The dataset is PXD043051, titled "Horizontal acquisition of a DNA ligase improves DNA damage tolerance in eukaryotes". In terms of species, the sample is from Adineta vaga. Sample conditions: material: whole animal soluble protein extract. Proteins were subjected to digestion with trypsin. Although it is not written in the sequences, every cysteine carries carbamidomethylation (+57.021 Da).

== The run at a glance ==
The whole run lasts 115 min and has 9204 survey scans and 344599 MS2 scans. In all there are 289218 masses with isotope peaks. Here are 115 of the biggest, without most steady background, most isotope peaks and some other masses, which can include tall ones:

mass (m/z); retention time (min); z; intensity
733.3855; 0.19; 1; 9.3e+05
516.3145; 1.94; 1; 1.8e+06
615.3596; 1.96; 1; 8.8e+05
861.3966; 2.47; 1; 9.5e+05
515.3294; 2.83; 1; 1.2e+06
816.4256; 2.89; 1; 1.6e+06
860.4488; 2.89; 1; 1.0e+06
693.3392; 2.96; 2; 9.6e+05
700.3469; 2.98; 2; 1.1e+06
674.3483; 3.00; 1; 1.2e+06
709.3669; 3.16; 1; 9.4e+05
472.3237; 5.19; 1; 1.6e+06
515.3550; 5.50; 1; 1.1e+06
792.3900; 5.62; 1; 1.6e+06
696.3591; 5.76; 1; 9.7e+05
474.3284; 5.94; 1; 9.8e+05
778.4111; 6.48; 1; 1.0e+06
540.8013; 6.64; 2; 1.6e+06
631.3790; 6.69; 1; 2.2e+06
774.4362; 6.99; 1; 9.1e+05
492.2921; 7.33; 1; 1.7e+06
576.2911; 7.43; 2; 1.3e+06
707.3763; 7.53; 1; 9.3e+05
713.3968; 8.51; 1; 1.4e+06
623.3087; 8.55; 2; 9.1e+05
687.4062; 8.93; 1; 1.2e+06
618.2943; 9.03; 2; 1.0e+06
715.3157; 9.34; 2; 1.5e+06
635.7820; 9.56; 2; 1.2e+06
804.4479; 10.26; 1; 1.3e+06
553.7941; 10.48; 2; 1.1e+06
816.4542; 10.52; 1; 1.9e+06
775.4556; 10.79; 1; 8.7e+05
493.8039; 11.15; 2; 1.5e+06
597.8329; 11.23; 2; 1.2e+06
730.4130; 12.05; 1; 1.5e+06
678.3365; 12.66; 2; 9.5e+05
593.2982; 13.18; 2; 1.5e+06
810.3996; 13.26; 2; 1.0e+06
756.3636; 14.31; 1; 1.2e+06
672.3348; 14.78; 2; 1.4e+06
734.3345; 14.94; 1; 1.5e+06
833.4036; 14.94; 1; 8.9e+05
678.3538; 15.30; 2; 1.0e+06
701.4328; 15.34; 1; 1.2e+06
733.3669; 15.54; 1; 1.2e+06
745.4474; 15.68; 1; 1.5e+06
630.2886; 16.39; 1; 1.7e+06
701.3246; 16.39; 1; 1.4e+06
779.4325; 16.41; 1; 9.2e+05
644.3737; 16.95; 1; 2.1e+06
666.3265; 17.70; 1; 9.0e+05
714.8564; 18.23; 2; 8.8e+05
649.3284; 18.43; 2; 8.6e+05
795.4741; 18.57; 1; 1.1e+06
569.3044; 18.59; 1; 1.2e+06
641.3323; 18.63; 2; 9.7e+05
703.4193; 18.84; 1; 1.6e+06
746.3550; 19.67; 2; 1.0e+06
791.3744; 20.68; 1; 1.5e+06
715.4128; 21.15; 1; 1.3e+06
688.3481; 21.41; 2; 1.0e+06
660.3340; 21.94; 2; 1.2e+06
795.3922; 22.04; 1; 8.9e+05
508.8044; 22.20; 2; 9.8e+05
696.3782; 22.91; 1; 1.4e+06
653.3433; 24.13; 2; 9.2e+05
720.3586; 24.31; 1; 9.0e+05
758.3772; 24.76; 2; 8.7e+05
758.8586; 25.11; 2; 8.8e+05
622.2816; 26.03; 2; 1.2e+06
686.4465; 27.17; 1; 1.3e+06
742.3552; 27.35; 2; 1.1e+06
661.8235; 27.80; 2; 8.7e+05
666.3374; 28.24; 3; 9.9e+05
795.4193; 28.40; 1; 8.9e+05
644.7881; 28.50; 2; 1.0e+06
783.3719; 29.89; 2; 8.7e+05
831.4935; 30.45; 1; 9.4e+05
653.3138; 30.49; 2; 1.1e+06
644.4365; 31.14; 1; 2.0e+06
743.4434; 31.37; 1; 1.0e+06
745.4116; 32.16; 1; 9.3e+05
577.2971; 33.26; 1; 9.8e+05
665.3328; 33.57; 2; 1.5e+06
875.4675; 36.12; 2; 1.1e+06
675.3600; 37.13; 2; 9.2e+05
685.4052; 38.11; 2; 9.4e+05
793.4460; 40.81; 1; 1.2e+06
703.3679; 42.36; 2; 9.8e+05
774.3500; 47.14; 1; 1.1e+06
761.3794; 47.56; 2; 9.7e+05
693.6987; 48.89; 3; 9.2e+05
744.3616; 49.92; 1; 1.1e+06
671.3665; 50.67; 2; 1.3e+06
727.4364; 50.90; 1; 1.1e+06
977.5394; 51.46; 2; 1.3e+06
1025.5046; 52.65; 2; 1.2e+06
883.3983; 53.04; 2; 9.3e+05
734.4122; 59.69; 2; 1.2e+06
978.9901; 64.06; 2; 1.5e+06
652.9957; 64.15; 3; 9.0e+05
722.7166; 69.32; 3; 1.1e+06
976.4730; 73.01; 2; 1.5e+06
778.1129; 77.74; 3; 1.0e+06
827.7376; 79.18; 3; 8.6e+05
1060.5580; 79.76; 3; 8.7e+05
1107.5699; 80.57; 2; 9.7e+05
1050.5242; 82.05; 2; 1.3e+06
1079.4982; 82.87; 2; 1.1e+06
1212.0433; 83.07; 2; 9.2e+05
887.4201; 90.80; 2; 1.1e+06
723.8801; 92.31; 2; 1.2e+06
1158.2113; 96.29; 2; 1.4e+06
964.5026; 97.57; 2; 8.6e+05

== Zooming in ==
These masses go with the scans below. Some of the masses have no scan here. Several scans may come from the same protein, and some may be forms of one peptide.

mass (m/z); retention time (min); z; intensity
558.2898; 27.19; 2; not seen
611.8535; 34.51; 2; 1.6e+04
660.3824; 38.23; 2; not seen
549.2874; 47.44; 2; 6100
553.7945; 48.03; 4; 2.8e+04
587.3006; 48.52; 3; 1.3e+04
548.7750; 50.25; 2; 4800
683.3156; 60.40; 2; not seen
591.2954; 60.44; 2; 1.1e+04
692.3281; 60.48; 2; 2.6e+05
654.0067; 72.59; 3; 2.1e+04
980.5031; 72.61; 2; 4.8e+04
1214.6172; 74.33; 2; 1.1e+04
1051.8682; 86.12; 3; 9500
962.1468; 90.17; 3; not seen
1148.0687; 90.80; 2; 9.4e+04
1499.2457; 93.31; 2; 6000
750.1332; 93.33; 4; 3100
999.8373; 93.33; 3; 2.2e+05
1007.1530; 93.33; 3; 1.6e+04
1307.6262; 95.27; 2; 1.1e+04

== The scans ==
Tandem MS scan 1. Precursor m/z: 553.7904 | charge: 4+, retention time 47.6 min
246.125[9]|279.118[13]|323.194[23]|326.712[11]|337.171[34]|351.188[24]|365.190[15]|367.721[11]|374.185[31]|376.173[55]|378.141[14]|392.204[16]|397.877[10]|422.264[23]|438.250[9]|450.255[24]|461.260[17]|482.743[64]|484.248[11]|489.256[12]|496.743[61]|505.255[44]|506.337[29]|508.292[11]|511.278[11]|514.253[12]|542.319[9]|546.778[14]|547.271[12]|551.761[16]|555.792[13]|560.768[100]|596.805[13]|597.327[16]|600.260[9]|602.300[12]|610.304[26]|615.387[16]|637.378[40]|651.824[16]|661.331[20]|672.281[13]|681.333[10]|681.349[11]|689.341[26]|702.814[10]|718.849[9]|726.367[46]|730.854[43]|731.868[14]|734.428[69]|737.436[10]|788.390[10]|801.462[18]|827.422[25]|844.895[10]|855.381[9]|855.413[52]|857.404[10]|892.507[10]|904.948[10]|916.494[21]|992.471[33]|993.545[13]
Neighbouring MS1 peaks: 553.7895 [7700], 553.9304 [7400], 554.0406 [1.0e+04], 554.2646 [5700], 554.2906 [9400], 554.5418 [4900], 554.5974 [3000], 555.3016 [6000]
Proposed peptides:
1. RGHVFEEHQVTGTPMFIVK - 0.99
Protein: Tr-type G domain-containing protein (IZO911_LOCUS27086, A0A814UJL4, Adineta steineri)
Peak identities: 279.118 = int MF, 323.194 = a3, 351.188 = b3, 367.721 = y6(2+), 374.185 = b9(3+), 392.204 = int MFI, 422.264 = a4, 450.255 = b4, 489.256 = int PMFI, 496.743 = b8(2+), 506.337 = y4, 551.761 = b9-18(2+), 560.768 = b9(2+), 597.327 = b5, 610.304 = b10(2+), 637.378 = y5, 651.824 = b11-18(2+), 689.341 = b12(2+), 726.367 = b6, 730.854 = b13-18(2+), 734.428 = y6, 788.390 = b14(2+), 827.422 = a7, 844.895 = b15-18(2+), 855.413 = b7, 892.507 = y8, 992.471 = b8, 993.545 = y9

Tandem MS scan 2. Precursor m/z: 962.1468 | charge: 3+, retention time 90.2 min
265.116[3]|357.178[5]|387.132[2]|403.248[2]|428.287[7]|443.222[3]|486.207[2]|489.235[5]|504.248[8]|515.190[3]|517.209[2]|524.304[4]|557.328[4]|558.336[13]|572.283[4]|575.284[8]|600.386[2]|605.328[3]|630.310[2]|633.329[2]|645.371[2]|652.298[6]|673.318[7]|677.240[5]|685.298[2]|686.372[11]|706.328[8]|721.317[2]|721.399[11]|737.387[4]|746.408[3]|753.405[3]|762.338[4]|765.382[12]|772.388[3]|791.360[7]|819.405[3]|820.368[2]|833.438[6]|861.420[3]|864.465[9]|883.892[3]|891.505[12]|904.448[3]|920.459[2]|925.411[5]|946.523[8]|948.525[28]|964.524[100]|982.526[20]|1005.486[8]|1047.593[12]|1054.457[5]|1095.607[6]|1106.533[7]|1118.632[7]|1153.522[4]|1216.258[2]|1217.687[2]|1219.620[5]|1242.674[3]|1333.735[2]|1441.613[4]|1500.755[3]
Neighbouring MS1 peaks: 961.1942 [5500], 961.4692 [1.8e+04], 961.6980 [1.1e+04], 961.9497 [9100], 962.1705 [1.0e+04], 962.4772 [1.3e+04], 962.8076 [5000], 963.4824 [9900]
Proposed peptides:
1. YEPVYLCEVQCPEVAVGGIYGVLNR - 0.99
Protein: Tr-type G domain-containing protein (IZO911_LOCUS27086, A0A814UJL4, Adineta steineri)
Peak identities: 265.116 = a2, 357.178 = int EVQ, 387.132 = int CPE, 489.235 = b4, 515.190 = int QCPE, 517.209 = int CEVQ, 524.304 = y10(2+), 558.336 = y5, 652.298 = b5, 721.399 = y6, 737.387 = a6, 765.382 = b6, 891.505 = y8, 925.411 = b7, 948.525 = y9, 1047.593 = y10, 1054.457 = b8, 1118.632 = y11, 1153.522 = b9, 1441.613 = b11

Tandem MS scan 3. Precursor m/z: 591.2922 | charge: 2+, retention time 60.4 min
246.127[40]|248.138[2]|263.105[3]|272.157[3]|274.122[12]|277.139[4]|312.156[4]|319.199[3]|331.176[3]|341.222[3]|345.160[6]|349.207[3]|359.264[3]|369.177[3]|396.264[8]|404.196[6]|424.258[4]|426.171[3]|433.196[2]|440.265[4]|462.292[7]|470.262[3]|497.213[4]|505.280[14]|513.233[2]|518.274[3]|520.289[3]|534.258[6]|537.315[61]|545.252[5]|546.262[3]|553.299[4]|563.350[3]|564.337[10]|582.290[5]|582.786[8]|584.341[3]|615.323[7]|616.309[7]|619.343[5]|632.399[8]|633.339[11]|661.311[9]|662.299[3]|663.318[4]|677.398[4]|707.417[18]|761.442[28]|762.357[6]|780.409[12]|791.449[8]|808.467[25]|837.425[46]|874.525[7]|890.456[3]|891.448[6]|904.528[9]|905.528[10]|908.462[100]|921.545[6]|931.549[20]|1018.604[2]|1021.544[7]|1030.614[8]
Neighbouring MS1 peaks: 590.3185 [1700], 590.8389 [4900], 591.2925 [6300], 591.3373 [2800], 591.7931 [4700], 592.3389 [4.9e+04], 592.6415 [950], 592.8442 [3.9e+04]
Proposed peptides:
1. CIAGFQWATK - 0.99
Protein: Tr-type G domain-containing protein (IZO911_LOCUS27086, A0A814UJL4, Adineta steineri)
Peak identities: 246.127 = a2, 274.122 = b2, 319.199 = y3, 345.160 = b3, 404.196 = int AGFQ, 505.280 = y4, 582.290 = parent-18(2+), 582.786 = parent-17(2+), 615.323 = y5-18, 616.309 = y5-17, 633.339 = y5, 780.409 = y6, 837.425 = y7, 890.456 = y8-18, 891.448 = y8-17, 908.462 = y8, 1021.544 = y9

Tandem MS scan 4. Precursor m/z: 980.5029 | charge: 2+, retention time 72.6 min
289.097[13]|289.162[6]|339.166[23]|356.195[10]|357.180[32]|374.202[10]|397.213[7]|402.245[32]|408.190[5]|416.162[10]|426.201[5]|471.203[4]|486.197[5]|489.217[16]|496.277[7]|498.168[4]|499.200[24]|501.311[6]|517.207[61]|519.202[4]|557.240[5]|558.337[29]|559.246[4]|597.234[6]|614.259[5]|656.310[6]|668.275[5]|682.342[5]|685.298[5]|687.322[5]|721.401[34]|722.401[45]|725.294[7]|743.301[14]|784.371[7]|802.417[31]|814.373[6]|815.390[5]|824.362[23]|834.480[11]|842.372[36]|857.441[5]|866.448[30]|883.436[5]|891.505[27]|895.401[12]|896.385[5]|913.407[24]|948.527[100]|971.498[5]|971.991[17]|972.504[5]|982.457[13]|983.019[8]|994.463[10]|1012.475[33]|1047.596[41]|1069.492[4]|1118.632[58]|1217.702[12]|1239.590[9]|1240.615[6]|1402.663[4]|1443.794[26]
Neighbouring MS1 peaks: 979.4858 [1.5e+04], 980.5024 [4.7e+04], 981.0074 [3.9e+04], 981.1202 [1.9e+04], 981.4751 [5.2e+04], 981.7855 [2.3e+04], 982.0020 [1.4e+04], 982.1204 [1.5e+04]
Against scan 2, this peptide measures about 924.43 Da lighter. The peaks in common include scan 2's y5, y6, y8, y9, y10 and y11.
Proposed peptides:
1. EVQCPEVAVGGIYGVLNR - 0.99
Protein: Tr-type G domain-containing protein (IZO911_LOCUS27086, A0A814UJL4, Adineta steineri)
Peak identities: 289.097 = int QC, 289.162 = y2, 339.166 = b3-18, 357.180 = b3, 402.245 = y3, 496.277 = int PEVAV, 499.200 = b4-18, 501.311 = y4, 517.207 = b4, 558.337 = y5, 597.234 = b5-17, 614.259 = b5, 721.401 = y6, 722.401 = y14(2+), 725.294 = b6-18, 743.301 = b6, 802.417 = y15(2+), 814.373 = a7, 824.362 = b7-18, 834.480 = y7, 842.372 = b7, 857.441 = y16-18(2+), 866.448 = y16(2+), 891.505 = y8, 895.401 = b8-18, 896.385 = b8-17, 913.407 = b8, 948.527 = y9, 971.498 = parent-18(2+), 971.991 = parent-17(2+), 994.463 = b9-18, 1012.475 = b9, 1047.596 = y10, 1069.492 = b10, 1118.632 = y11, 1217.702 = y12, 1239.590 = b12, 1402.663 = b13, 1443.794 = y14

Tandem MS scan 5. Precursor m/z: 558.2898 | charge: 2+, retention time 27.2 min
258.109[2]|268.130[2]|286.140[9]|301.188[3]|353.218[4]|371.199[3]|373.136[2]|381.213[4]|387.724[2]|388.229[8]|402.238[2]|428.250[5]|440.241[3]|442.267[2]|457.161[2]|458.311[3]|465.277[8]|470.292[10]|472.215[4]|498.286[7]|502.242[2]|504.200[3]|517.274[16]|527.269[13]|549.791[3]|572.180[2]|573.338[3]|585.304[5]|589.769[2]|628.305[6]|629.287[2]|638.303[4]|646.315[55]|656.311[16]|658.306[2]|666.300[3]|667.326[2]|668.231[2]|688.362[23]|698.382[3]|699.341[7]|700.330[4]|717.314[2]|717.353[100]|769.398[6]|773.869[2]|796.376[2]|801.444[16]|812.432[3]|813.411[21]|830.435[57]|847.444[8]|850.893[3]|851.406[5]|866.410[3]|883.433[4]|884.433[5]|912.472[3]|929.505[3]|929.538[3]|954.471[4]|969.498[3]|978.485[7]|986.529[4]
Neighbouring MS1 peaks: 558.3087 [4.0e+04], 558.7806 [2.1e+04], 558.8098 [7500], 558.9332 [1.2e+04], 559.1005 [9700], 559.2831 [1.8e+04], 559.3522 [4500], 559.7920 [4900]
Proposed peptides:
1. EGVLAEENVR - 0.99
Protein: Tr-type G domain-containing protein (IZO911_LOCUS27086, A0A814UJL4, Adineta steineri)
Peak identities: 268.130 = b3-18, 286.140 = b3, 371.199 = y3-17, 373.136 = int EEN, 381.213 = b4-18, 388.229 = y3, 517.274 = y4, 628.305 = y5-18, 629.287 = y5-17, 646.315 = y5, 699.341 = y6-18, 700.330 = y6-17, 717.353 = y6, 812.432 = y7-18, 813.411 = y7-17, 830.435 = y7, 912.472 = y8-17, 929.505 = y8, 969.498 = y9-17, 986.529 = y9

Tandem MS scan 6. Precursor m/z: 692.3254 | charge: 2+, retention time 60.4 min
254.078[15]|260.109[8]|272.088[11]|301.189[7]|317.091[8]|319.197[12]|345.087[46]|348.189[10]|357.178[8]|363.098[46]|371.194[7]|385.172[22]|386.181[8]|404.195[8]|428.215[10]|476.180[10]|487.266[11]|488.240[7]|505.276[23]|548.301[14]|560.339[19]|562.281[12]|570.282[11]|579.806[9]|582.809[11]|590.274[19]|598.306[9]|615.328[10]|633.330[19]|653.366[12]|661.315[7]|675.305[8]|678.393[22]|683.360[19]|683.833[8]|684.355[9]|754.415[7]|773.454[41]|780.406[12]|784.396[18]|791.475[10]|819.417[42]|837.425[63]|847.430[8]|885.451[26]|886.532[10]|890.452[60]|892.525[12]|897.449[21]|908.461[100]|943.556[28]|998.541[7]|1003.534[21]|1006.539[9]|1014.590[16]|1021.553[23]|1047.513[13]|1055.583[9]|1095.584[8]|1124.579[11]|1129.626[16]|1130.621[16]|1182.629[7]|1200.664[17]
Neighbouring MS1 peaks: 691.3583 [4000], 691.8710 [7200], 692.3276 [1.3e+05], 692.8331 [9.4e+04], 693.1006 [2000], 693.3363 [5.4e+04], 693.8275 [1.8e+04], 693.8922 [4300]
Against scan 3, the neutral mass is about 202.07 Da heavier. Shared peaks include scan 3's y3, y4, y5, y6, y7, y8 and y9. Shifted by that mass: that scan's b2 to 476.180 (b4 here).
Proposed peptides:
1. DSCIAGFQWATK - 0.99
Protein: Tr-type G domain-containing protein (IZO911_LOCUS27086, A0A814UJL4, Adineta steineri)
Peak identities: 301.189 = y3-18, 319.197 = y3, 345.087 = b3-18, 363.098 = b3, 386.181 = int QWA, 404.195 = int AGFQ, 476.180 = b4, 487.266 = y4-18, 505.276 = y4, 615.328 = y5-18, 633.330 = y5, 780.406 = y6, 819.417 = y7-18, 837.425 = y7, 890.452 = y8-18, 908.461 = y8, 1003.534 = y9-18, 1021.553 = y9

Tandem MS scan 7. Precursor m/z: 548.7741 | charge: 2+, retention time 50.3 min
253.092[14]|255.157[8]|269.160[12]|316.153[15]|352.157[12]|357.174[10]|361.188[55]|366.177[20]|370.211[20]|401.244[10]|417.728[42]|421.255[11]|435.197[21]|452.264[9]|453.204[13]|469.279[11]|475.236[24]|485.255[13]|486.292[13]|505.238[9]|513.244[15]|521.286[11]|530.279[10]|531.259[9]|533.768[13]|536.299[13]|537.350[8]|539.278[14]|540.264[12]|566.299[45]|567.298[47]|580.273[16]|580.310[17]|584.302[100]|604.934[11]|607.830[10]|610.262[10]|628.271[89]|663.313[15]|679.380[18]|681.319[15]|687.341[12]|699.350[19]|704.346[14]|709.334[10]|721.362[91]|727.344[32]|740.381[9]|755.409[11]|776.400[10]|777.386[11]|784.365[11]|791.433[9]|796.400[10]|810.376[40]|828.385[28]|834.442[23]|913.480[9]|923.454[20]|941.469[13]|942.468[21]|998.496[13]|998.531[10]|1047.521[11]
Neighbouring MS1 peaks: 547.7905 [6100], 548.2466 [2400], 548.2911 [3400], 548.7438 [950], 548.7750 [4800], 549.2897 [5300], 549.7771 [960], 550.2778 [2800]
Proposed peptides:
1. FDIHDVTLH - 0.99
Protein: Tr-type G domain-containing protein (IZO911_LOCUS27086, A0A814UJL4, Adineta steineri)
Peak identities: 253.092 = int HD, 269.160 = y2, 361.188 = y6(2+), 366.177 = int DIH, 370.211 = y3, 417.728 = y7(2+), 469.279 = y4, 475.236 = y8(2+), 513.244 = b4, 540.264 = parent-17(2+), 566.299 = y5-18, 584.302 = y5, 610.262 = b5-18, 628.271 = b5, 699.350 = a6, 709.334 = b6-18, 721.362 = y6, 727.344 = b6, 810.376 = b7-18, 828.385 = b7, 834.442 = y7, 913.480 = a8, 923.454 = b8-18, 941.469 = b8

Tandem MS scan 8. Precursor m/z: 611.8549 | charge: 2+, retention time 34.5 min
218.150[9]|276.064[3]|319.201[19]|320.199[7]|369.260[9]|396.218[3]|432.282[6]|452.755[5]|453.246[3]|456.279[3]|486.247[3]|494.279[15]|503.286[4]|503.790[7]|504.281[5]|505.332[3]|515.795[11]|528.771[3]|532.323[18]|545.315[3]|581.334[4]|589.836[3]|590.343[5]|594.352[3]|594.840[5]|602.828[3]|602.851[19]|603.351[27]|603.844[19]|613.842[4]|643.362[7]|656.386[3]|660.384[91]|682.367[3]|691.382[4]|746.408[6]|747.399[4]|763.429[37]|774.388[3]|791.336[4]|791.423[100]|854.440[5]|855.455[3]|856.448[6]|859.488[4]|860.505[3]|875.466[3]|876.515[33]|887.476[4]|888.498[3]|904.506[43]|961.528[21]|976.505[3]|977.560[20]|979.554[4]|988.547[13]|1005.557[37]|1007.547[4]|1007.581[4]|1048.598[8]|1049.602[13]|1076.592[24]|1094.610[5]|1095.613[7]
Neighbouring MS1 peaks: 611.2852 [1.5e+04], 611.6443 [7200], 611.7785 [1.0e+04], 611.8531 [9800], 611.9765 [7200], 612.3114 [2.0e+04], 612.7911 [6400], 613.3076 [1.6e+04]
Proposed peptides:
1. RVLYAGMLTAK - 0.99
Protein: Tr-type G domain-containing protein (IZO911_LOCUS27086, A0A814UJL4, Adineta steineri)
Peak identities: 218.150 = y2, 319.201 = y3, 369.260 = b3, 396.218 = b7(2+), 432.282 = y4, 452.755 = b8(2+), 494.279 = b9-18(2+), 503.286 = b9(2+), 532.323 = b4, 545.315 = y5-18, 602.851 = parent-18(2+), 603.351 = parent-18(2+) iso1, 643.362 = b6-17, 660.384 = b6, 691.382 = y7, 763.429 = a7, 774.388 = b7-17, 791.423 = b7, 854.440 = y8, 876.515 = a8, 887.476 = b8-17, 904.506 = b8, 977.560 = a9, 1005.557 = b9, 1048.598 = y10-18, 1076.592 = b10

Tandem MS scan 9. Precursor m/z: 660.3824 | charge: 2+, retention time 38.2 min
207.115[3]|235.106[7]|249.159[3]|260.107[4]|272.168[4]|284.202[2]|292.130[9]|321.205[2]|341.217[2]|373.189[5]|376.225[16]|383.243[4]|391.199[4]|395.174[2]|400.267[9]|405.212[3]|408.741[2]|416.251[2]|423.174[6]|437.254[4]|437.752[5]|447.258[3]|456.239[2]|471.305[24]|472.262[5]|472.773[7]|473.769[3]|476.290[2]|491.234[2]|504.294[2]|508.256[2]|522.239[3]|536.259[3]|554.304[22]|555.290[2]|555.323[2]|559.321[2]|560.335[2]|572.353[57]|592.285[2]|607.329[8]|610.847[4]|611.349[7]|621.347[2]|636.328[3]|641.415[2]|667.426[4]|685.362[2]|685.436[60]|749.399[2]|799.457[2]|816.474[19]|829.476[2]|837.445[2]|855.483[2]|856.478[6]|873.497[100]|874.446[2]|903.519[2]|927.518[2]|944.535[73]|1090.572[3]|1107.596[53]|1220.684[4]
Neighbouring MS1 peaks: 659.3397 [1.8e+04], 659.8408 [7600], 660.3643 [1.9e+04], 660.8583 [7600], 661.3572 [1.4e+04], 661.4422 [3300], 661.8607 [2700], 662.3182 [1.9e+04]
Proposed peptides:
1. VLYAGMLTAKPR - 0.99
Protein: Tr-type G domain-containing protein (IZO911_LOCUS27086, A0A814UJL4, Adineta steineri)
Peak identities: 235.106 = int YA, 260.107 = int AGM, 272.168 = y2, 292.130 = int YAG, 373.189 = int AGML, 376.225 = b3, 383.243 = y3-17, 400.267 = y3, 405.212 = int LYAG, 408.741 = y7(2+), 437.254 = y8(2+), 447.258 = b4, 471.305 = y4, 472.773 = y9(2+), 554.304 = y10(2+), 555.323 = y5-17, 572.353 = y5, 610.847 = y11(2+), 667.426 = y6-18, 685.436 = y6, 799.457 = y7-17, 816.474 = y7, 855.483 = y8-18, 856.478 = y8-17, 873.497 = y8, 927.518 = y9-17, 944.535 = y9, 1090.572 = y10-17, 1107.596 = y10, 1220.684 = y11

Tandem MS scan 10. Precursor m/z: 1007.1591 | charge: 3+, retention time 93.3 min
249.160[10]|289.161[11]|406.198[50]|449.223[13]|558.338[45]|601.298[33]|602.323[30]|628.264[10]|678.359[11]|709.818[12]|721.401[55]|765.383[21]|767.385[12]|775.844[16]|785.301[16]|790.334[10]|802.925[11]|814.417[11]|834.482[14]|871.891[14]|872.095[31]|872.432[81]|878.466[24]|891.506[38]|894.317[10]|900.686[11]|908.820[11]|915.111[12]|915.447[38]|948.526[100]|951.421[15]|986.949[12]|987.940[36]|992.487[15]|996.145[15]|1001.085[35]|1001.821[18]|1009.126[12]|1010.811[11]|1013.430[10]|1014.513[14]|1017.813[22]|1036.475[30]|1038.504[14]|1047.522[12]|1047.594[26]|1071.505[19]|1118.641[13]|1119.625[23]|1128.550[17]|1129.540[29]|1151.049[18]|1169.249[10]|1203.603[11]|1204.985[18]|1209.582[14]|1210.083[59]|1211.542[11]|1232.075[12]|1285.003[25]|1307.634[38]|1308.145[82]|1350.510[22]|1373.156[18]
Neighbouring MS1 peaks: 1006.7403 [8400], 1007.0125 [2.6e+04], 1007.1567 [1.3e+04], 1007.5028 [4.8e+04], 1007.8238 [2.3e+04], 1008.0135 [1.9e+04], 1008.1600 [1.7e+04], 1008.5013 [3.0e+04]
Compared with scan 2, this peptide measures about 135.04 Da heavier. Recurring here: that scan's y5, y6, y8, y9, y10 and y11.
Proposed peptides:
1. LYEPVYLCEVQCPEVAVGGIYGVLNR, carrying a sodium ion in place of a proton (+21.982 Da) at an undetermined site - 0.90
Protein: Tr-type G domain-containing protein (IZO911_LOCUS27086, A0A814UJL4, Adineta steineri)
Peak identities: 249.160 = a2, 289.161 = y2, 406.198 = b3, 558.338 = y5, 602.323 = b5, 721.401 = y6, 765.383 = b6, 834.482 = y7, 872.095 = y23(3+), 872.432 = y23(3+) iso1, 878.466 = b7, 891.506 = y8, 915.111 = y24(3+), 948.526 = y9, 1038.504 = b8, 1047.594 = y10, 1071.505 = y19(2+), 1118.641 = y11, 1209.582 = y21(2+), 1307.634 = y23(2+), 1308.145 = y23(2+) iso1

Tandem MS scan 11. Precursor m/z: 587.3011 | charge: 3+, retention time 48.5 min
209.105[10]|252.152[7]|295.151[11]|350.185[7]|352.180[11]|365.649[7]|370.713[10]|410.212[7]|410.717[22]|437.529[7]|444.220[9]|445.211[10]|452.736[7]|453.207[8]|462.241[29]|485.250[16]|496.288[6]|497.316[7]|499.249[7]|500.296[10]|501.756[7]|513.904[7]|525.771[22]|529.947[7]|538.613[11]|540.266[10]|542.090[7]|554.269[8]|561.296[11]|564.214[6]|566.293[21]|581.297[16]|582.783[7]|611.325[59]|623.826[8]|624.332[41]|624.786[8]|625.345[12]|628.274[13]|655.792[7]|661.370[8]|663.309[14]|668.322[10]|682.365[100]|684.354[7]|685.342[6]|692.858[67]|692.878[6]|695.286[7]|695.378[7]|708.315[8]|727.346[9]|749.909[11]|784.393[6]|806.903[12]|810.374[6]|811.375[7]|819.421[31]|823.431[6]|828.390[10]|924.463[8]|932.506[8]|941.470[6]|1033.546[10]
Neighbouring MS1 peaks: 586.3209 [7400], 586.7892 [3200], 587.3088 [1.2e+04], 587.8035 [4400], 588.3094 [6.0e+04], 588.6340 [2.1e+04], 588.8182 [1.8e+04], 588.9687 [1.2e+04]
Against scan 7, the neutral mass is about 663.35 Da heavier. Shared peaks include scan 7's b5, b6, b7 and b8. Shifted by that mass, divided by the ion's charge: scan 7's y2 to 932.506 (y8 here), y3 to 1033.546 (y9 here), y6(2+) to 692.858 (y12(2+) here), y8(2+) to 806.903 (y14(2+) here).
Proposed peptides:
1. FDIHDVTLHADAIHR - 0.99
Protein: Tr-type G domain-containing protein (IZO911_LOCUS27086, A0A814UJL4, Adineta steineri)
Peak identities: 209.105 = int HA, 295.151 = y2-17, 410.212 = y7(2+), 453.207 = int HDVT, 462.241 = b8-18(2+), 566.293 = b10-18(2+), 581.297 = parent-18(3+), 611.325 = y5, 624.332 = y11(2+), 628.274 = b5, 668.322 = b12(2+), 682.365 = y6, 684.354 = y12-17(2+), 692.858 = y12(2+), 727.346 = b6, 784.393 = b14-18(2+), 806.903 = y14(2+), 810.374 = b7-18, 819.421 = y7, 828.390 = b7, 932.506 = y8, 941.470 = b8, 1033.546 = y9

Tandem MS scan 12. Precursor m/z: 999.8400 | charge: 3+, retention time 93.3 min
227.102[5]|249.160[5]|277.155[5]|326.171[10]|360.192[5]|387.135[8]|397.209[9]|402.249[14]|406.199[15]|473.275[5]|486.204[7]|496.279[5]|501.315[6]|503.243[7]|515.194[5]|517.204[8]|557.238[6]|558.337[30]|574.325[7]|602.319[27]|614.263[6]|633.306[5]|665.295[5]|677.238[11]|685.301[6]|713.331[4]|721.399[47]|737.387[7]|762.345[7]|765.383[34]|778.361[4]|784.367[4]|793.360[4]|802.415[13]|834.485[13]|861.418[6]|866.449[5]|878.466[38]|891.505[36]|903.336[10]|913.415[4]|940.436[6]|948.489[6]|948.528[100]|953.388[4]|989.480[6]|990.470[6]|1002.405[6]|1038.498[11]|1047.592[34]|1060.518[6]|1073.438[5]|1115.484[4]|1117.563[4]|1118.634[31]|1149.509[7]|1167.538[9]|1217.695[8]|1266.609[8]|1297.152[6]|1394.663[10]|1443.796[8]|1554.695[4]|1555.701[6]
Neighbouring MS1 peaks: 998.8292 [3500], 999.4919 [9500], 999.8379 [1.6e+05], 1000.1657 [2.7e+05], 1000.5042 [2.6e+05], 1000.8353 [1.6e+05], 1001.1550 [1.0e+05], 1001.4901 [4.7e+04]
Compared with scan 10, the neutral mass is about 21.96 Da lighter. Shared peaks include scan 10's b8, y5, y6, y7, y8, y9, y10 and y11. Moved by the same mass, divided by the ion's charge: that scan's y19(2+) to 1060.518.
Proposed peptides:
1. LYEPVYLCEVQCPEVAVGGIYGVLNR - 0.99
Protein: Tr-type G domain-containing protein (IZO911_LOCUS27086, A0A814UJL4, Adineta steineri)
Peak identities: 227.102 = int EP, 249.160 = a2, 277.155 = b2, 326.171 = int EPV, 360.192 = int PVY, 387.135 = int CPE, 397.209 = int PEVA, 402.249 = y3, 406.199 = b3, 473.275 = int PVYL, 486.204 = int CPEV, 496.279 = int PEVAV, 501.315 = y4, 515.194 = int QCPE, 517.204 = int CEVQ, 558.337 = y5, 574.325 = a5, 602.319 = b5, 633.306 = int PVYLC, 721.399 = y6, 737.387 = a6, 762.345 = int PVYLCE, 765.383 = b6, 802.415 = y15(2+), 834.485 = y7, 866.449 = y16(2+), 878.466 = b7, 891.505 = y8, 948.528 = y9, 1038.498 = b8, 1047.592 = y10, 1060.518 = y19(2+), 1118.634 = y11, 1167.538 = b9, 1217.695 = y12, 1266.609 = b10, 1394.663 = b11, 1443.796 = y14, 1554.695 = b12, 1555.701 = b12 iso1

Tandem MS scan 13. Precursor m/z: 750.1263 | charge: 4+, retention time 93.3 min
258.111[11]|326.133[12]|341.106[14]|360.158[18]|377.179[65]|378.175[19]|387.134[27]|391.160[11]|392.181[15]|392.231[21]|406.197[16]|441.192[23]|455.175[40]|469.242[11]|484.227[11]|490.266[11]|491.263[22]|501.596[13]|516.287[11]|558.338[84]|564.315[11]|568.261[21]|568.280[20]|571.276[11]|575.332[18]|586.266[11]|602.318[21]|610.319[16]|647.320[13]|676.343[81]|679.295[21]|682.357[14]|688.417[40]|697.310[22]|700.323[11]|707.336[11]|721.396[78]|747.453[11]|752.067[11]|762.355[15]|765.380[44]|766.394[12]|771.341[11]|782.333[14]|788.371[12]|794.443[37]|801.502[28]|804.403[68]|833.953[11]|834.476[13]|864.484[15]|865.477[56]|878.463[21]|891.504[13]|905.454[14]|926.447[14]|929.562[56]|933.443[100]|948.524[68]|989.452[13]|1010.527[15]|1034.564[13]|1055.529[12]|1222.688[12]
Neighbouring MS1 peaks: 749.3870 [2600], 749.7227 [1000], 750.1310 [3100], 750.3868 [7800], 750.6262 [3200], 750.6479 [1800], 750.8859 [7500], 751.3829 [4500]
Same neutral mass as scan 12, at another charge and at about the same time. Shared peaks include that scan's b5, b6, b7, y5, y6, y7, y8 and y9.
Proposed peptides:
1. LYEPVYLCEVQCPEVAVGGIYGVLNR - 0.90
Protein: Tr-type G domain-containing protein (IZO911_LOCUS27086, A0A814UJL4, Adineta steineri)
Peak identities: 387.134 = int CPE, 406.197 = b3, 558.338 = y5, 602.318 = b5, 721.396 = y6, 765.380 = b6, 834.476 = y7, 878.463 = b7, 891.504 = y8, 948.524 = y9

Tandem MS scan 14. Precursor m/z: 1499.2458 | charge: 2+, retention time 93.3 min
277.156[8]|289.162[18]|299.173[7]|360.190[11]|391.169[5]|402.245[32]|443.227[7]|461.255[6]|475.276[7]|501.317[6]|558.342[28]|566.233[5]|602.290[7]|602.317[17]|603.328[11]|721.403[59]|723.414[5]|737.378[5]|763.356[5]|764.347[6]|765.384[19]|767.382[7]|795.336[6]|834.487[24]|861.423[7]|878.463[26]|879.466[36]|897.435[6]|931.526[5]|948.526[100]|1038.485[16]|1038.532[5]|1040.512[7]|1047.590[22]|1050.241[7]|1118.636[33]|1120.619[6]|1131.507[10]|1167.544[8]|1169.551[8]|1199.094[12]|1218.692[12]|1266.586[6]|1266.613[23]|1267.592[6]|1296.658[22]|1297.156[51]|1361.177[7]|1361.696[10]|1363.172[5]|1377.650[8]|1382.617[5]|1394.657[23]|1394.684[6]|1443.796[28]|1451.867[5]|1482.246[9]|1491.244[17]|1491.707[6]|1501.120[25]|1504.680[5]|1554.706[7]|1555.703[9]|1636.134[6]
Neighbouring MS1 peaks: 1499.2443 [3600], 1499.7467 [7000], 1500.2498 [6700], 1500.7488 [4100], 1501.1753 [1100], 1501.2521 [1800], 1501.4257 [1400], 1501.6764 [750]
Same neutral mass as scan 13, at another charge and at about the same time. Shared peaks include scan 13's b5, b6, b7, y5, y6, y7 and y9.
Proposed peptides:
1. LYEPVYLCEVQCPEVAVGGIYGVLNR - 0.99
Protein: Tr-type G domain-containing protein (IZO911_LOCUS27086, A0A814UJL4, Adineta steineri)
Peak identities: 277.156 = b2, 289.162 = y2, 360.190 = int PVY, 402.245 = y3, 501.317 = y4, 558.342 = y5, 566.233 = int YLCE, 602.317 = b5, 721.403 = y6, 765.384 = b6, 834.487 = y7, 878.463 = b7, 948.526 = y9, 1038.485 = b8, 1047.590 = y10, 1118.636 = y11, 1167.544 = b9, 1266.613 = b10, 1296.658 = y23(2+), 1297.156 = y23(2+) iso1, 1361.177 = y24(2+), 1377.650 = b11-17, 1394.657 = b11, 1443.796 = y14, 1554.706 = b12, 1555.703 = b12 iso1

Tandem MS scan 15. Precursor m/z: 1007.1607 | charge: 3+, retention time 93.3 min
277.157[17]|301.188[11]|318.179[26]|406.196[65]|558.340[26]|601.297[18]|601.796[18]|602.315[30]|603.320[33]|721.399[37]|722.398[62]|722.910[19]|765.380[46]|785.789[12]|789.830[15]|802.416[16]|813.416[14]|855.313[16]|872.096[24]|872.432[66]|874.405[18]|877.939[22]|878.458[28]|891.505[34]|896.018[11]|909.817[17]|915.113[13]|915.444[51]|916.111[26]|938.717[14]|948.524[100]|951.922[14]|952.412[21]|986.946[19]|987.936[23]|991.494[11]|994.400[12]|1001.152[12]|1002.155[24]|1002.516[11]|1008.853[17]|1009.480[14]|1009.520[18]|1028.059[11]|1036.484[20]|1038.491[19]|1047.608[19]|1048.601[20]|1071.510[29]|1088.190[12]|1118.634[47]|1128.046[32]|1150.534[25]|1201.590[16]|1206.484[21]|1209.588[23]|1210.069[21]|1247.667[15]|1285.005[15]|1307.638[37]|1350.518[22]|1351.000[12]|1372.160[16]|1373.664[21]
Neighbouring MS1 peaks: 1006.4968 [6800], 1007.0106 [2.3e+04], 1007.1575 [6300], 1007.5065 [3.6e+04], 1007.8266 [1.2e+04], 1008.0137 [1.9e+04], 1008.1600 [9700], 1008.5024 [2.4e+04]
Same precursor as scan 10 and at about the same time. Recurring here: scan 10's y9, y10, y11, y19(2+), y21(2+), y23(2+), y23(3+) and y24(3+).
Proposed peptides:
1. LYEPVYLCEVQCPEVAVGGIYGVLNR with a sodium ion in place of a proton (+21.982 Da) (unlocalised) - 0.90
Protein: Tr-type G domain-containing protein (IZO911_LOCUS27086, A0A814UJL4, Adineta steineri)
Peak identities: 277.157 = b2, 406.196 = b3, 558.340 = y5, 602.315 = b5, 721.399 = y6, 722.398 = y14(2+), 765.380 = b6, 802.416 = y15(2+), 872.096 = y23(3+), 872.432 = y23(3+) iso1, 878.458 = b7, 891.505 = y8, 915.113 = y24(3+), 948.524 = y9, 991.494 = y18(2+), 1001.152 = parent-18(3+), 1038.491 = b8, 1047.608 = y10, 1071.510 = y19(2+), 1118.634 = y11, 1128.046 = y20(2+), 1209.588 = y21(2+), 1307.638 = y23(2+), 1372.160 = y24(2+)

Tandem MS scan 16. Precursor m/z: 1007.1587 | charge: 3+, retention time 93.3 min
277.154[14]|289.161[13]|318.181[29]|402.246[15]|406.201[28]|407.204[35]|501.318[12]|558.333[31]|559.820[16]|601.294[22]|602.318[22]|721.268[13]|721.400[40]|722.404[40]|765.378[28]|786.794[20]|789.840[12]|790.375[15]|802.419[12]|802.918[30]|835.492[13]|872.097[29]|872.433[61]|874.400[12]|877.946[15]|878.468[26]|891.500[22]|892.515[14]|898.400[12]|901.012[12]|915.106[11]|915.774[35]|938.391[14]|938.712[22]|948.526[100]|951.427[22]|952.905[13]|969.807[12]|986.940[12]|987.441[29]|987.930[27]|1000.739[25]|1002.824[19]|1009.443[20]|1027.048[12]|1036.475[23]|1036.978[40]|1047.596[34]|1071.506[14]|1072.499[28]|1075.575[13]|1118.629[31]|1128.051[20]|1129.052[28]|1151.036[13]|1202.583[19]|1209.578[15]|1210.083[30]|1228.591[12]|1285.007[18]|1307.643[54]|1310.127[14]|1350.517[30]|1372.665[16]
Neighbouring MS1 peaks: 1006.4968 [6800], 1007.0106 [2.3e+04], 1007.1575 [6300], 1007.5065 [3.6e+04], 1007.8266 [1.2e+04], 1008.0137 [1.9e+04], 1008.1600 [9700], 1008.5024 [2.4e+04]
Proposed peptides: not identified

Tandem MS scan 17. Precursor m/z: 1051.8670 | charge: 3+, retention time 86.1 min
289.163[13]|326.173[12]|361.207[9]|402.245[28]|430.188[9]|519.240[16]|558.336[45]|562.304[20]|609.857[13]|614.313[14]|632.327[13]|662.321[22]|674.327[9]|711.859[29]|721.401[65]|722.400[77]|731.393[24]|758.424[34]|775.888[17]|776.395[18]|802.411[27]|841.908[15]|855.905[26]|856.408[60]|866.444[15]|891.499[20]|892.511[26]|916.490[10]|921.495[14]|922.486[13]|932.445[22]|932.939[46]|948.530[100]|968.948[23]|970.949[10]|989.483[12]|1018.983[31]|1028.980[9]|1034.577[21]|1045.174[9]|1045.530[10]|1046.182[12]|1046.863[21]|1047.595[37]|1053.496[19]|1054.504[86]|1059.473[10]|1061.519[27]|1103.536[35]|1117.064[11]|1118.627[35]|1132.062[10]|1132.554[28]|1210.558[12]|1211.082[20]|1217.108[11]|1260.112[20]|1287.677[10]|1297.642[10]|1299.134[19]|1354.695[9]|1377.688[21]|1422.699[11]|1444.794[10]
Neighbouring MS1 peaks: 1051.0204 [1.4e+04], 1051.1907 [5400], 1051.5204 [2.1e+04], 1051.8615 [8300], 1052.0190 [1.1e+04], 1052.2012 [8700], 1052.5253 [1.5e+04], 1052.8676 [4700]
Relative to scan 12, this peptide measures about 156.08 Da heavier. Recurring here: that scan's y5, y6, y8, y9, y10, y11, y15(2+) and y16(2+). Shifted by that mass: that scan's b10 to 1422.699 (b11 here).
Proposed peptides:
1. RLYEPVYLCEVQCPEVAVGGIYGVLNR - 0.99
Protein: Tr-type G domain-containing protein (IZO911_LOCUS27086, A0A814UJL4, Adineta steineri)
Peak identities: 289.163 = y2, 326.173 = int EPV, 361.207 = y6(2+), 402.245 = y3, 558.336 = y5, 562.304 = b4, 662.321 = b10(2+), 711.859 = b11(2+), 721.401 = y6, 722.400 = y14(2+), 758.424 = b6, 775.888 = b12(2+), 776.395 = b12(2+) iso1, 802.411 = y15(2+), 855.905 = b13(2+), 866.444 = y16(2+), 891.499 = y8, 921.495 = b7, 948.530 = y9, 968.948 = b15(2+), 1034.577 = b8, 1046.182 = parent-17(3+), 1047.595 = y10, 1103.536 = b18(2+), 1117.064 = y20(2+), 1118.627 = y11, 1132.062 = b19(2+), 1217.108 = b21(2+), 1422.699 = b11

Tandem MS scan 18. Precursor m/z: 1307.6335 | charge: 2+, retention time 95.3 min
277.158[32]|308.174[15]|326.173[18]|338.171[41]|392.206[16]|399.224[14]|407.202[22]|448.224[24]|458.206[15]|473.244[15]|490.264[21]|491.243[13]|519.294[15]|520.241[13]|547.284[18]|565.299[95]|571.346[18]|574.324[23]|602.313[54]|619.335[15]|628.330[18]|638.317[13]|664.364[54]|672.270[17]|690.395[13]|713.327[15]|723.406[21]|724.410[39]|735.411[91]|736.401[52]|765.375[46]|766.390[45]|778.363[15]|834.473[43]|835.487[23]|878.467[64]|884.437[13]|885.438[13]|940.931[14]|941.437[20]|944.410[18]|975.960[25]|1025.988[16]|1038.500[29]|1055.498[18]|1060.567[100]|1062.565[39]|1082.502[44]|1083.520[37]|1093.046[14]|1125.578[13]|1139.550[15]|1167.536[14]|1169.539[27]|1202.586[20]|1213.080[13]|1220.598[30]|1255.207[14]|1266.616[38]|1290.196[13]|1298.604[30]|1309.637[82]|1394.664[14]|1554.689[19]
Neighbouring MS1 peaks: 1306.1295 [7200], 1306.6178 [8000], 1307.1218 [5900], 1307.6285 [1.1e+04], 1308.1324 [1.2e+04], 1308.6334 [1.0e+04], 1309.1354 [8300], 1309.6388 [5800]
Relative to scan 13, the neutral mass is about 383.22 Da lighter. Shared peaks include that scan's b5, b6 and b7. Shifted by that mass: that scan's y6 to 338.171 (y3 here), y9 to 565.299 (y6 here).
Proposed peptides:
1. LYEPVYLCEVQCPEVAVGGIYGV - 0.99
Protein: Tr-type G domain-containing protein (IZO911_LOCUS27086, A0A814UJL4, Adineta steineri)
Peak identities: 277.158 = b2, 326.173 = int EPV, 338.171 = y3, 399.224 = int EVAV, 565.299 = y6, 574.324 = a5, 602.313 = b5, 664.364 = y7, 735.411 = y8, 765.375 = b6, 834.473 = y9, 878.467 = b7, 1038.500 = b8, 1060.567 = y11, 1139.550 = a9, 1167.536 = b9, 1202.586 = y12-18, 1220.598 = y12, 1266.616 = b10, 1298.604 = parent-18(2+), 1394.664 = b11, 1554.689 = b12

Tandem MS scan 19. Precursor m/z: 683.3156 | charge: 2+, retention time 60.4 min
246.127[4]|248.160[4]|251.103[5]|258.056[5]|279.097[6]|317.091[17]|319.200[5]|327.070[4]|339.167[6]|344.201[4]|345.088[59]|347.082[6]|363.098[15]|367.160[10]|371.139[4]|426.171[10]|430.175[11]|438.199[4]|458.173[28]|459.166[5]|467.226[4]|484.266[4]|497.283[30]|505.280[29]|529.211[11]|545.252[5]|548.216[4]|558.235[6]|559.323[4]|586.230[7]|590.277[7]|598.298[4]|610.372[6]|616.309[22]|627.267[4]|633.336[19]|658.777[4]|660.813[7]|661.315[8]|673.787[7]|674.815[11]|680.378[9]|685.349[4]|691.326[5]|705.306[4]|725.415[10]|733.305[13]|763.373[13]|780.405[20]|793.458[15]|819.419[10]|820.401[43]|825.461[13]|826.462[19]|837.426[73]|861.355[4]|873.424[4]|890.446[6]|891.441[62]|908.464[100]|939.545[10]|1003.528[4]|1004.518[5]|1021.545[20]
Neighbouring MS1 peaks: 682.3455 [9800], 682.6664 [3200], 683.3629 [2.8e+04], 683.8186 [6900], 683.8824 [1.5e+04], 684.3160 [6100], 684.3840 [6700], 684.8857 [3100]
Relative to scan 6, the neutral mass is about 18.02 Da lighter. Recurring here: scan 6's y3, y4, y5, y6, y7, y8 and y9.
Proposed peptides:
1. DS[Dehydrated]CIAGFQWATK - 0.50
2. D[Dehydrated]SCIAGFQWATK - 0.35
Positional isomers that this scan does not fully resolve.
Protein: Tr-type G domain-containing protein (IZO911_LOCUS27086, A0A814UJL4, Adineta steineri)
Peak identities, assuming the first: 248.160 = y2, 317.091 = a3, 319.200 = y3, 327.070 = b3-18, 345.088 = b3, 430.175 = a4, 458.173 = b4, 505.280 = y4, 529.211 = b5, 558.235 = a6, 586.230 = b6, 616.309 = y5-17, 633.336 = y5, 674.815 = parent-17(2+), 705.306 = a7, 733.305 = b7, 763.373 = y6-17, 780.405 = y6, 819.419 = y7-18, 820.401 = y7-17, 837.426 = y7, 861.355 = b8, 890.446 = y8-18, 891.441 = y8-17, 908.464 = y8, 1003.528 = y9-18, 1004.518 = y9-17, 1021.545 = y9

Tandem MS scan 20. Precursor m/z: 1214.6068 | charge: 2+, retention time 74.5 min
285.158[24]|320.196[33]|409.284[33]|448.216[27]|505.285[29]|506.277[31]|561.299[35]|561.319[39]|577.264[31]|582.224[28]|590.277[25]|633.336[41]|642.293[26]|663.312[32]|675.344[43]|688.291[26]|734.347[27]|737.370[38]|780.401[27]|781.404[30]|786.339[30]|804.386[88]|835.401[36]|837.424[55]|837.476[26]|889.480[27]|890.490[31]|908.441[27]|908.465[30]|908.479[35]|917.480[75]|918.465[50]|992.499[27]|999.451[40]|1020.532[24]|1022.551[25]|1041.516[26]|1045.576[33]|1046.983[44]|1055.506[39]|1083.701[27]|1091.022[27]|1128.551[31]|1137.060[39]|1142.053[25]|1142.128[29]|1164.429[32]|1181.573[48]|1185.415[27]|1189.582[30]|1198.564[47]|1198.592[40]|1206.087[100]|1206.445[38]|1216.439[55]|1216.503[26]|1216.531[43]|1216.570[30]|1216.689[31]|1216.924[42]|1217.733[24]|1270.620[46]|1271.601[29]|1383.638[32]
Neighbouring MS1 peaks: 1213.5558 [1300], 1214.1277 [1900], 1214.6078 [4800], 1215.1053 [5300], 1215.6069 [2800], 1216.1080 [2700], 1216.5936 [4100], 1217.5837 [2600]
Relative to scan 6, this peptide measures about 1044.56 Da heavier. Recurring here: scan 6's y4, y5, y6, y7 and y8.
Proposed peptides:
1. GVQYLNEIKDSCIAGFQWATK - 0.99
Protein: Tr-type G domain-containing protein (IZO911_LOCUS27086, A0A814UJL4, Adineta steineri)
Peak identities: 285.158 = b3, 448.216 = b4, 505.285 = y4, 561.299 = b5, 633.336 = y5, 675.344 = b6, 780.401 = y6, 804.386 = b7, 837.424 = y7, 889.480 = a8, 908.465 = y8, 917.480 = b8, 1045.576 = b9, 1046.983 = b18-17(2+), 1055.506 = b18(2+), 1091.022 = b19(2+), 1181.573 = y10, 1206.087 = parent-17(2+), 1383.638 = y12

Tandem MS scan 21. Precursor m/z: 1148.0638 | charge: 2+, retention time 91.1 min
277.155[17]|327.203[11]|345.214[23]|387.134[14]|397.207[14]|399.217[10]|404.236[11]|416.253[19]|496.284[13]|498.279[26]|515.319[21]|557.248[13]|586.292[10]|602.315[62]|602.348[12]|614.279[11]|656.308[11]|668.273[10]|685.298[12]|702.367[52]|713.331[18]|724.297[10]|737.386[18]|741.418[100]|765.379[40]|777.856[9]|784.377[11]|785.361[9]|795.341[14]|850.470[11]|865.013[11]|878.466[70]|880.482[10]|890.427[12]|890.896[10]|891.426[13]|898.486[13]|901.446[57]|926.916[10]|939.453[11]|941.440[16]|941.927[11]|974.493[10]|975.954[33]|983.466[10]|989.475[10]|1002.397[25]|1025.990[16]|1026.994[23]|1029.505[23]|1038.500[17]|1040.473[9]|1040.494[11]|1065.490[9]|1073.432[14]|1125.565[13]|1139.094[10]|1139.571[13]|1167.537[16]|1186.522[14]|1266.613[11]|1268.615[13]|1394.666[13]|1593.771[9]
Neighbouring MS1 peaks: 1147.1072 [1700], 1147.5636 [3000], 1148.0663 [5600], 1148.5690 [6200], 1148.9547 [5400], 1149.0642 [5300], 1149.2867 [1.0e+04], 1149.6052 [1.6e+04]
Compared with scan 18, this peptide measures about 319.14 Da lighter. The peaks in common include scan 18's b2, b5, b6, b7, b8, b9, b10 and b11. Moved by the same mass: that scan's y11 to 741.418 (y8 here), y12 to 901.446 (y9 here).
Proposed peptides:
1. LYEPVYLCEVQCPEVAVGGI - 0.99
Protein: Tr-type G domain-containing protein (IZO911_LOCUS27086, A0A814UJL4, Adineta steineri)
Peak identities: 277.155 = b2, 327.203 = y4-18, 345.214 = y4, 387.134 = int CPE, 397.207 = int PEVA, 416.253 = y5, 515.319 = y6, 602.315 = b5, 737.386 = a6, 741.418 = y8, 765.379 = b6, 850.470 = a7, 878.466 = b7, 901.446 = y9, 1029.505 = y10, 1038.500 = b8, 1167.537 = b9, 1266.613 = b10, 1394.666 = b11

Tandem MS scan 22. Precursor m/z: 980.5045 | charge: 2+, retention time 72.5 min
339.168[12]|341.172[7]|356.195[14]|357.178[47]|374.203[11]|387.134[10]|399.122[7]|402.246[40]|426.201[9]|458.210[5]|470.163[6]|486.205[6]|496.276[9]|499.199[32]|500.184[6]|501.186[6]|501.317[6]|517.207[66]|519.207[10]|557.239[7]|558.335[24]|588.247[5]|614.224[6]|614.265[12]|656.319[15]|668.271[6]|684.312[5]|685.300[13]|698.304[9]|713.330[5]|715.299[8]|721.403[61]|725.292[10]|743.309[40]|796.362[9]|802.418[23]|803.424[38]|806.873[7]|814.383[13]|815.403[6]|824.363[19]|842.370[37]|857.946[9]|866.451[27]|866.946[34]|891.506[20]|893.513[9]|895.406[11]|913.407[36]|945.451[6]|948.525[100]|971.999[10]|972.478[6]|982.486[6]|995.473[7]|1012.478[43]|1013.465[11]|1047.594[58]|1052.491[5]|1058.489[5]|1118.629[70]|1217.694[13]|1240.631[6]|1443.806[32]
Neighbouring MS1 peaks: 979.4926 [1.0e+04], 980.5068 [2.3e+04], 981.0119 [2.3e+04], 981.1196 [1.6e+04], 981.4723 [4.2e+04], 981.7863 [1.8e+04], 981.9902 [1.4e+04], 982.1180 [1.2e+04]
The same precursor as scan 4 and at about the same time. Shared peaks include that scan's y8, y9, y10, y11, y12, y14, y15(2+) and y16(2+).
Proposed peptides:
1. EVQCPEVAVGGIYGVLNR - 0.99
Protein: Tr-type G domain-containing protein (IZO911_LOCUS27086, A0A814UJL4, Adineta steineri)
Peak identities: 339.168 = b3-18, 357.178 = b3, 387.134 = int CPE, 402.246 = y3, 486.205 = int CPEV, 496.276 = int PEVAV, 499.199 = b4-18, 500.184 = b4-17, 501.317 = y4, 517.207 = b4, 558.335 = y5, 614.265 = b5, 721.403 = y6, 725.292 = b6-18, 743.309 = b6, 802.418 = y15(2+), 814.383 = a7, 824.363 = b7-18, 842.370 = b7, 857.946 = y16-17(2+), 866.451 = y16(2+), 866.946 = y16(2+) iso1, 891.506 = y8, 895.406 = b8-18, 913.407 = b8, 948.525 = y9, 971.999 = parent-17(2+), 1012.478 = b9, 1047.594 = y10, 1118.629 = y11, 1217.694 = y12, 1443.806 = y14

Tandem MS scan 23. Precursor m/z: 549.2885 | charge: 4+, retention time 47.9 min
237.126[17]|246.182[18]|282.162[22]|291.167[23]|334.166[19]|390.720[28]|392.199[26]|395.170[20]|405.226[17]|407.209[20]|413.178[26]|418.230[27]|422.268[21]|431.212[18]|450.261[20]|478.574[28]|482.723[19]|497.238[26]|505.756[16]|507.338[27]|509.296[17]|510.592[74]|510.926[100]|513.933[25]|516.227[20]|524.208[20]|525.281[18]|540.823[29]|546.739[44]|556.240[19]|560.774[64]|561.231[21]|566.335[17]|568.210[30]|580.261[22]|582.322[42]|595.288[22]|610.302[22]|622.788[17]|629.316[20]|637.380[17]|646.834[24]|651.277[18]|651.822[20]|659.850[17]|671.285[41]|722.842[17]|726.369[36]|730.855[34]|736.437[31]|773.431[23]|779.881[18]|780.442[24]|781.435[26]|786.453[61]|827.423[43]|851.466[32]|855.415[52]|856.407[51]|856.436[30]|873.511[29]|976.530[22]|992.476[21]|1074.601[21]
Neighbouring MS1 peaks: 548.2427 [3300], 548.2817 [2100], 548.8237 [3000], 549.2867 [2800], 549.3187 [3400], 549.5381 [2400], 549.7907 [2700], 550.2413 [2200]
Compared with scan 1, this peptide measures about 18.01 Da lighter. The peaks in common include that scan's b4, b6, b7, b8, b9(2+), b10(2+) and y5.
Proposed peptides:
1. RGHVFEEHQVT[Dehydrated]GTPMFIVK - 0.75
2. RGHVFEEHQVTGT[Dehydrated]PMFIVK - 0.10
Positional isomers that this scan does not fully resolve.
Protein: Tr-type G domain-containing protein (IZO911_LOCUS27086, A0A814UJL4, Adineta steineri)
Peak identities, assuming the first: 246.182 = y2, 334.166 = b3-17, 392.199 = int MFI, 395.170 = int EHQ, 407.209 = b10(3+), 450.261 = b4, 524.208 = int EEHQ, 560.774 = b9(2+), 610.302 = b10(2+), 637.380 = y5, 651.822 = b11(2+), 726.369 = b6, 730.855 = b13(2+), 827.423 = a7, 855.415 = b7, 992.476 = b8, 1074.601 = y10

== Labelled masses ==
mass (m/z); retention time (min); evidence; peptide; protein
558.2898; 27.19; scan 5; EGVLAEENVR; Tr-type G domain-containing protein (A0A814UJL4)
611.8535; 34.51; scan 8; RVLYAGMLTAK; Tr-type G domain-containing protein (A0A814UJL4)
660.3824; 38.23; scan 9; VLYAGMLTAKPR; Tr-type G domain-containing protein (A0A814UJL4)
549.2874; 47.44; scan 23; RGHVFEEHQVT[Dehydrated]GTPMFIVK (site uncertain); Tr-type G domain-containing protein (A0A814UJL4)
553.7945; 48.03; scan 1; RGHVFEEHQVTGTPMFIVK; Tr-type G domain-containing protein (A0A814UJL4)
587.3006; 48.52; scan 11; FDIHDVTLHADAIHR; Tr-type G domain-containing protein (A0A814UJL4)
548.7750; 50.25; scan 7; FDIHDVTLH; Tr-type G domain-containing protein (A0A814UJL4)
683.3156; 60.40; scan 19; DS[Dehydrated]CIAGFQWATK (site uncertain); Tr-type G domain-containing protein (A0A814UJL4)
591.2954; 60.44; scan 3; CIAGFQWATK; Tr-type G domain-containing protein (A0A814UJL4)
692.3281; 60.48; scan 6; DSCIAGFQWATK; Tr-type G domain-containing protein (A0A814UJL4)
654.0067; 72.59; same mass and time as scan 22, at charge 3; EVQCPEVAVGGIYGVLNR; Tr-type G domain-containing protein (A0A814UJL4)
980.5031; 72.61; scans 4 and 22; EVQCPEVAVGGIYGVLNR; Tr-type G domain-containing protein (A0A814UJL4)
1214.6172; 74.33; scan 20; GVQYLNEIKDSCIAGFQWATK; Tr-type G domain-containing protein (A0A814UJL4)
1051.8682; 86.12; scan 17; RLYEPVYLCEVQCPEVAVGGIYGVLNR; Tr-type G domain-containing protein (A0A814UJL4)
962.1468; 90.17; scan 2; YEPVYLCEVQCPEVAVGGIYGVLNR; Tr-type G domain-containing protein (A0A814UJL4)
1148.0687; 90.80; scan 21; LYEPVYLCEVQCPEVAVGGI; Tr-type G domain-containing protein (A0A814UJL4)
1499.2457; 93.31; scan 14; LYEPVYLCEVQCPEVAVGGIYGVLNR; Tr-type G domain-containing protein (A0A814UJL4)
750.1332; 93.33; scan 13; LYEPVYLCEVQCPEVAVGGIYGVLNR; Tr-type G domain-containing protein (A0A814UJL4)
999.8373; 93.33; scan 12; LYEPVYLCEVQCPEVAVGGIYGVLNR; Tr-type G domain-containing protein (A0A814UJL4)
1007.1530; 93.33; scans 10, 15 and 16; LYEPVYLCEVQCPEVAVGGIYGVLNR plus a sodium ion in place of a proton (+21.982 Da), site not determined; Tr-type G domain-containing protein (A0A814UJL4)
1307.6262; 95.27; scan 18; LYEPVYLCEVQCPEVAVGGIYGV; Tr-type G domain-containing protein (A0A814UJL4)

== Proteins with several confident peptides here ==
- Scans 1, 2, 3, 4, 5, 6, 7, 8, 9, 10, 11, 12, 13, 14, 15, 17, 18, 19, 20, 21, 22 and 23: 15 peptides of Tr-type G domain-containing protein (IZO911_LOCUS27086, A0A814UJL4, Adineta steineri). These scans cover residues 655-685, 689-703, 714-752 and 754-772 of its 845 residues.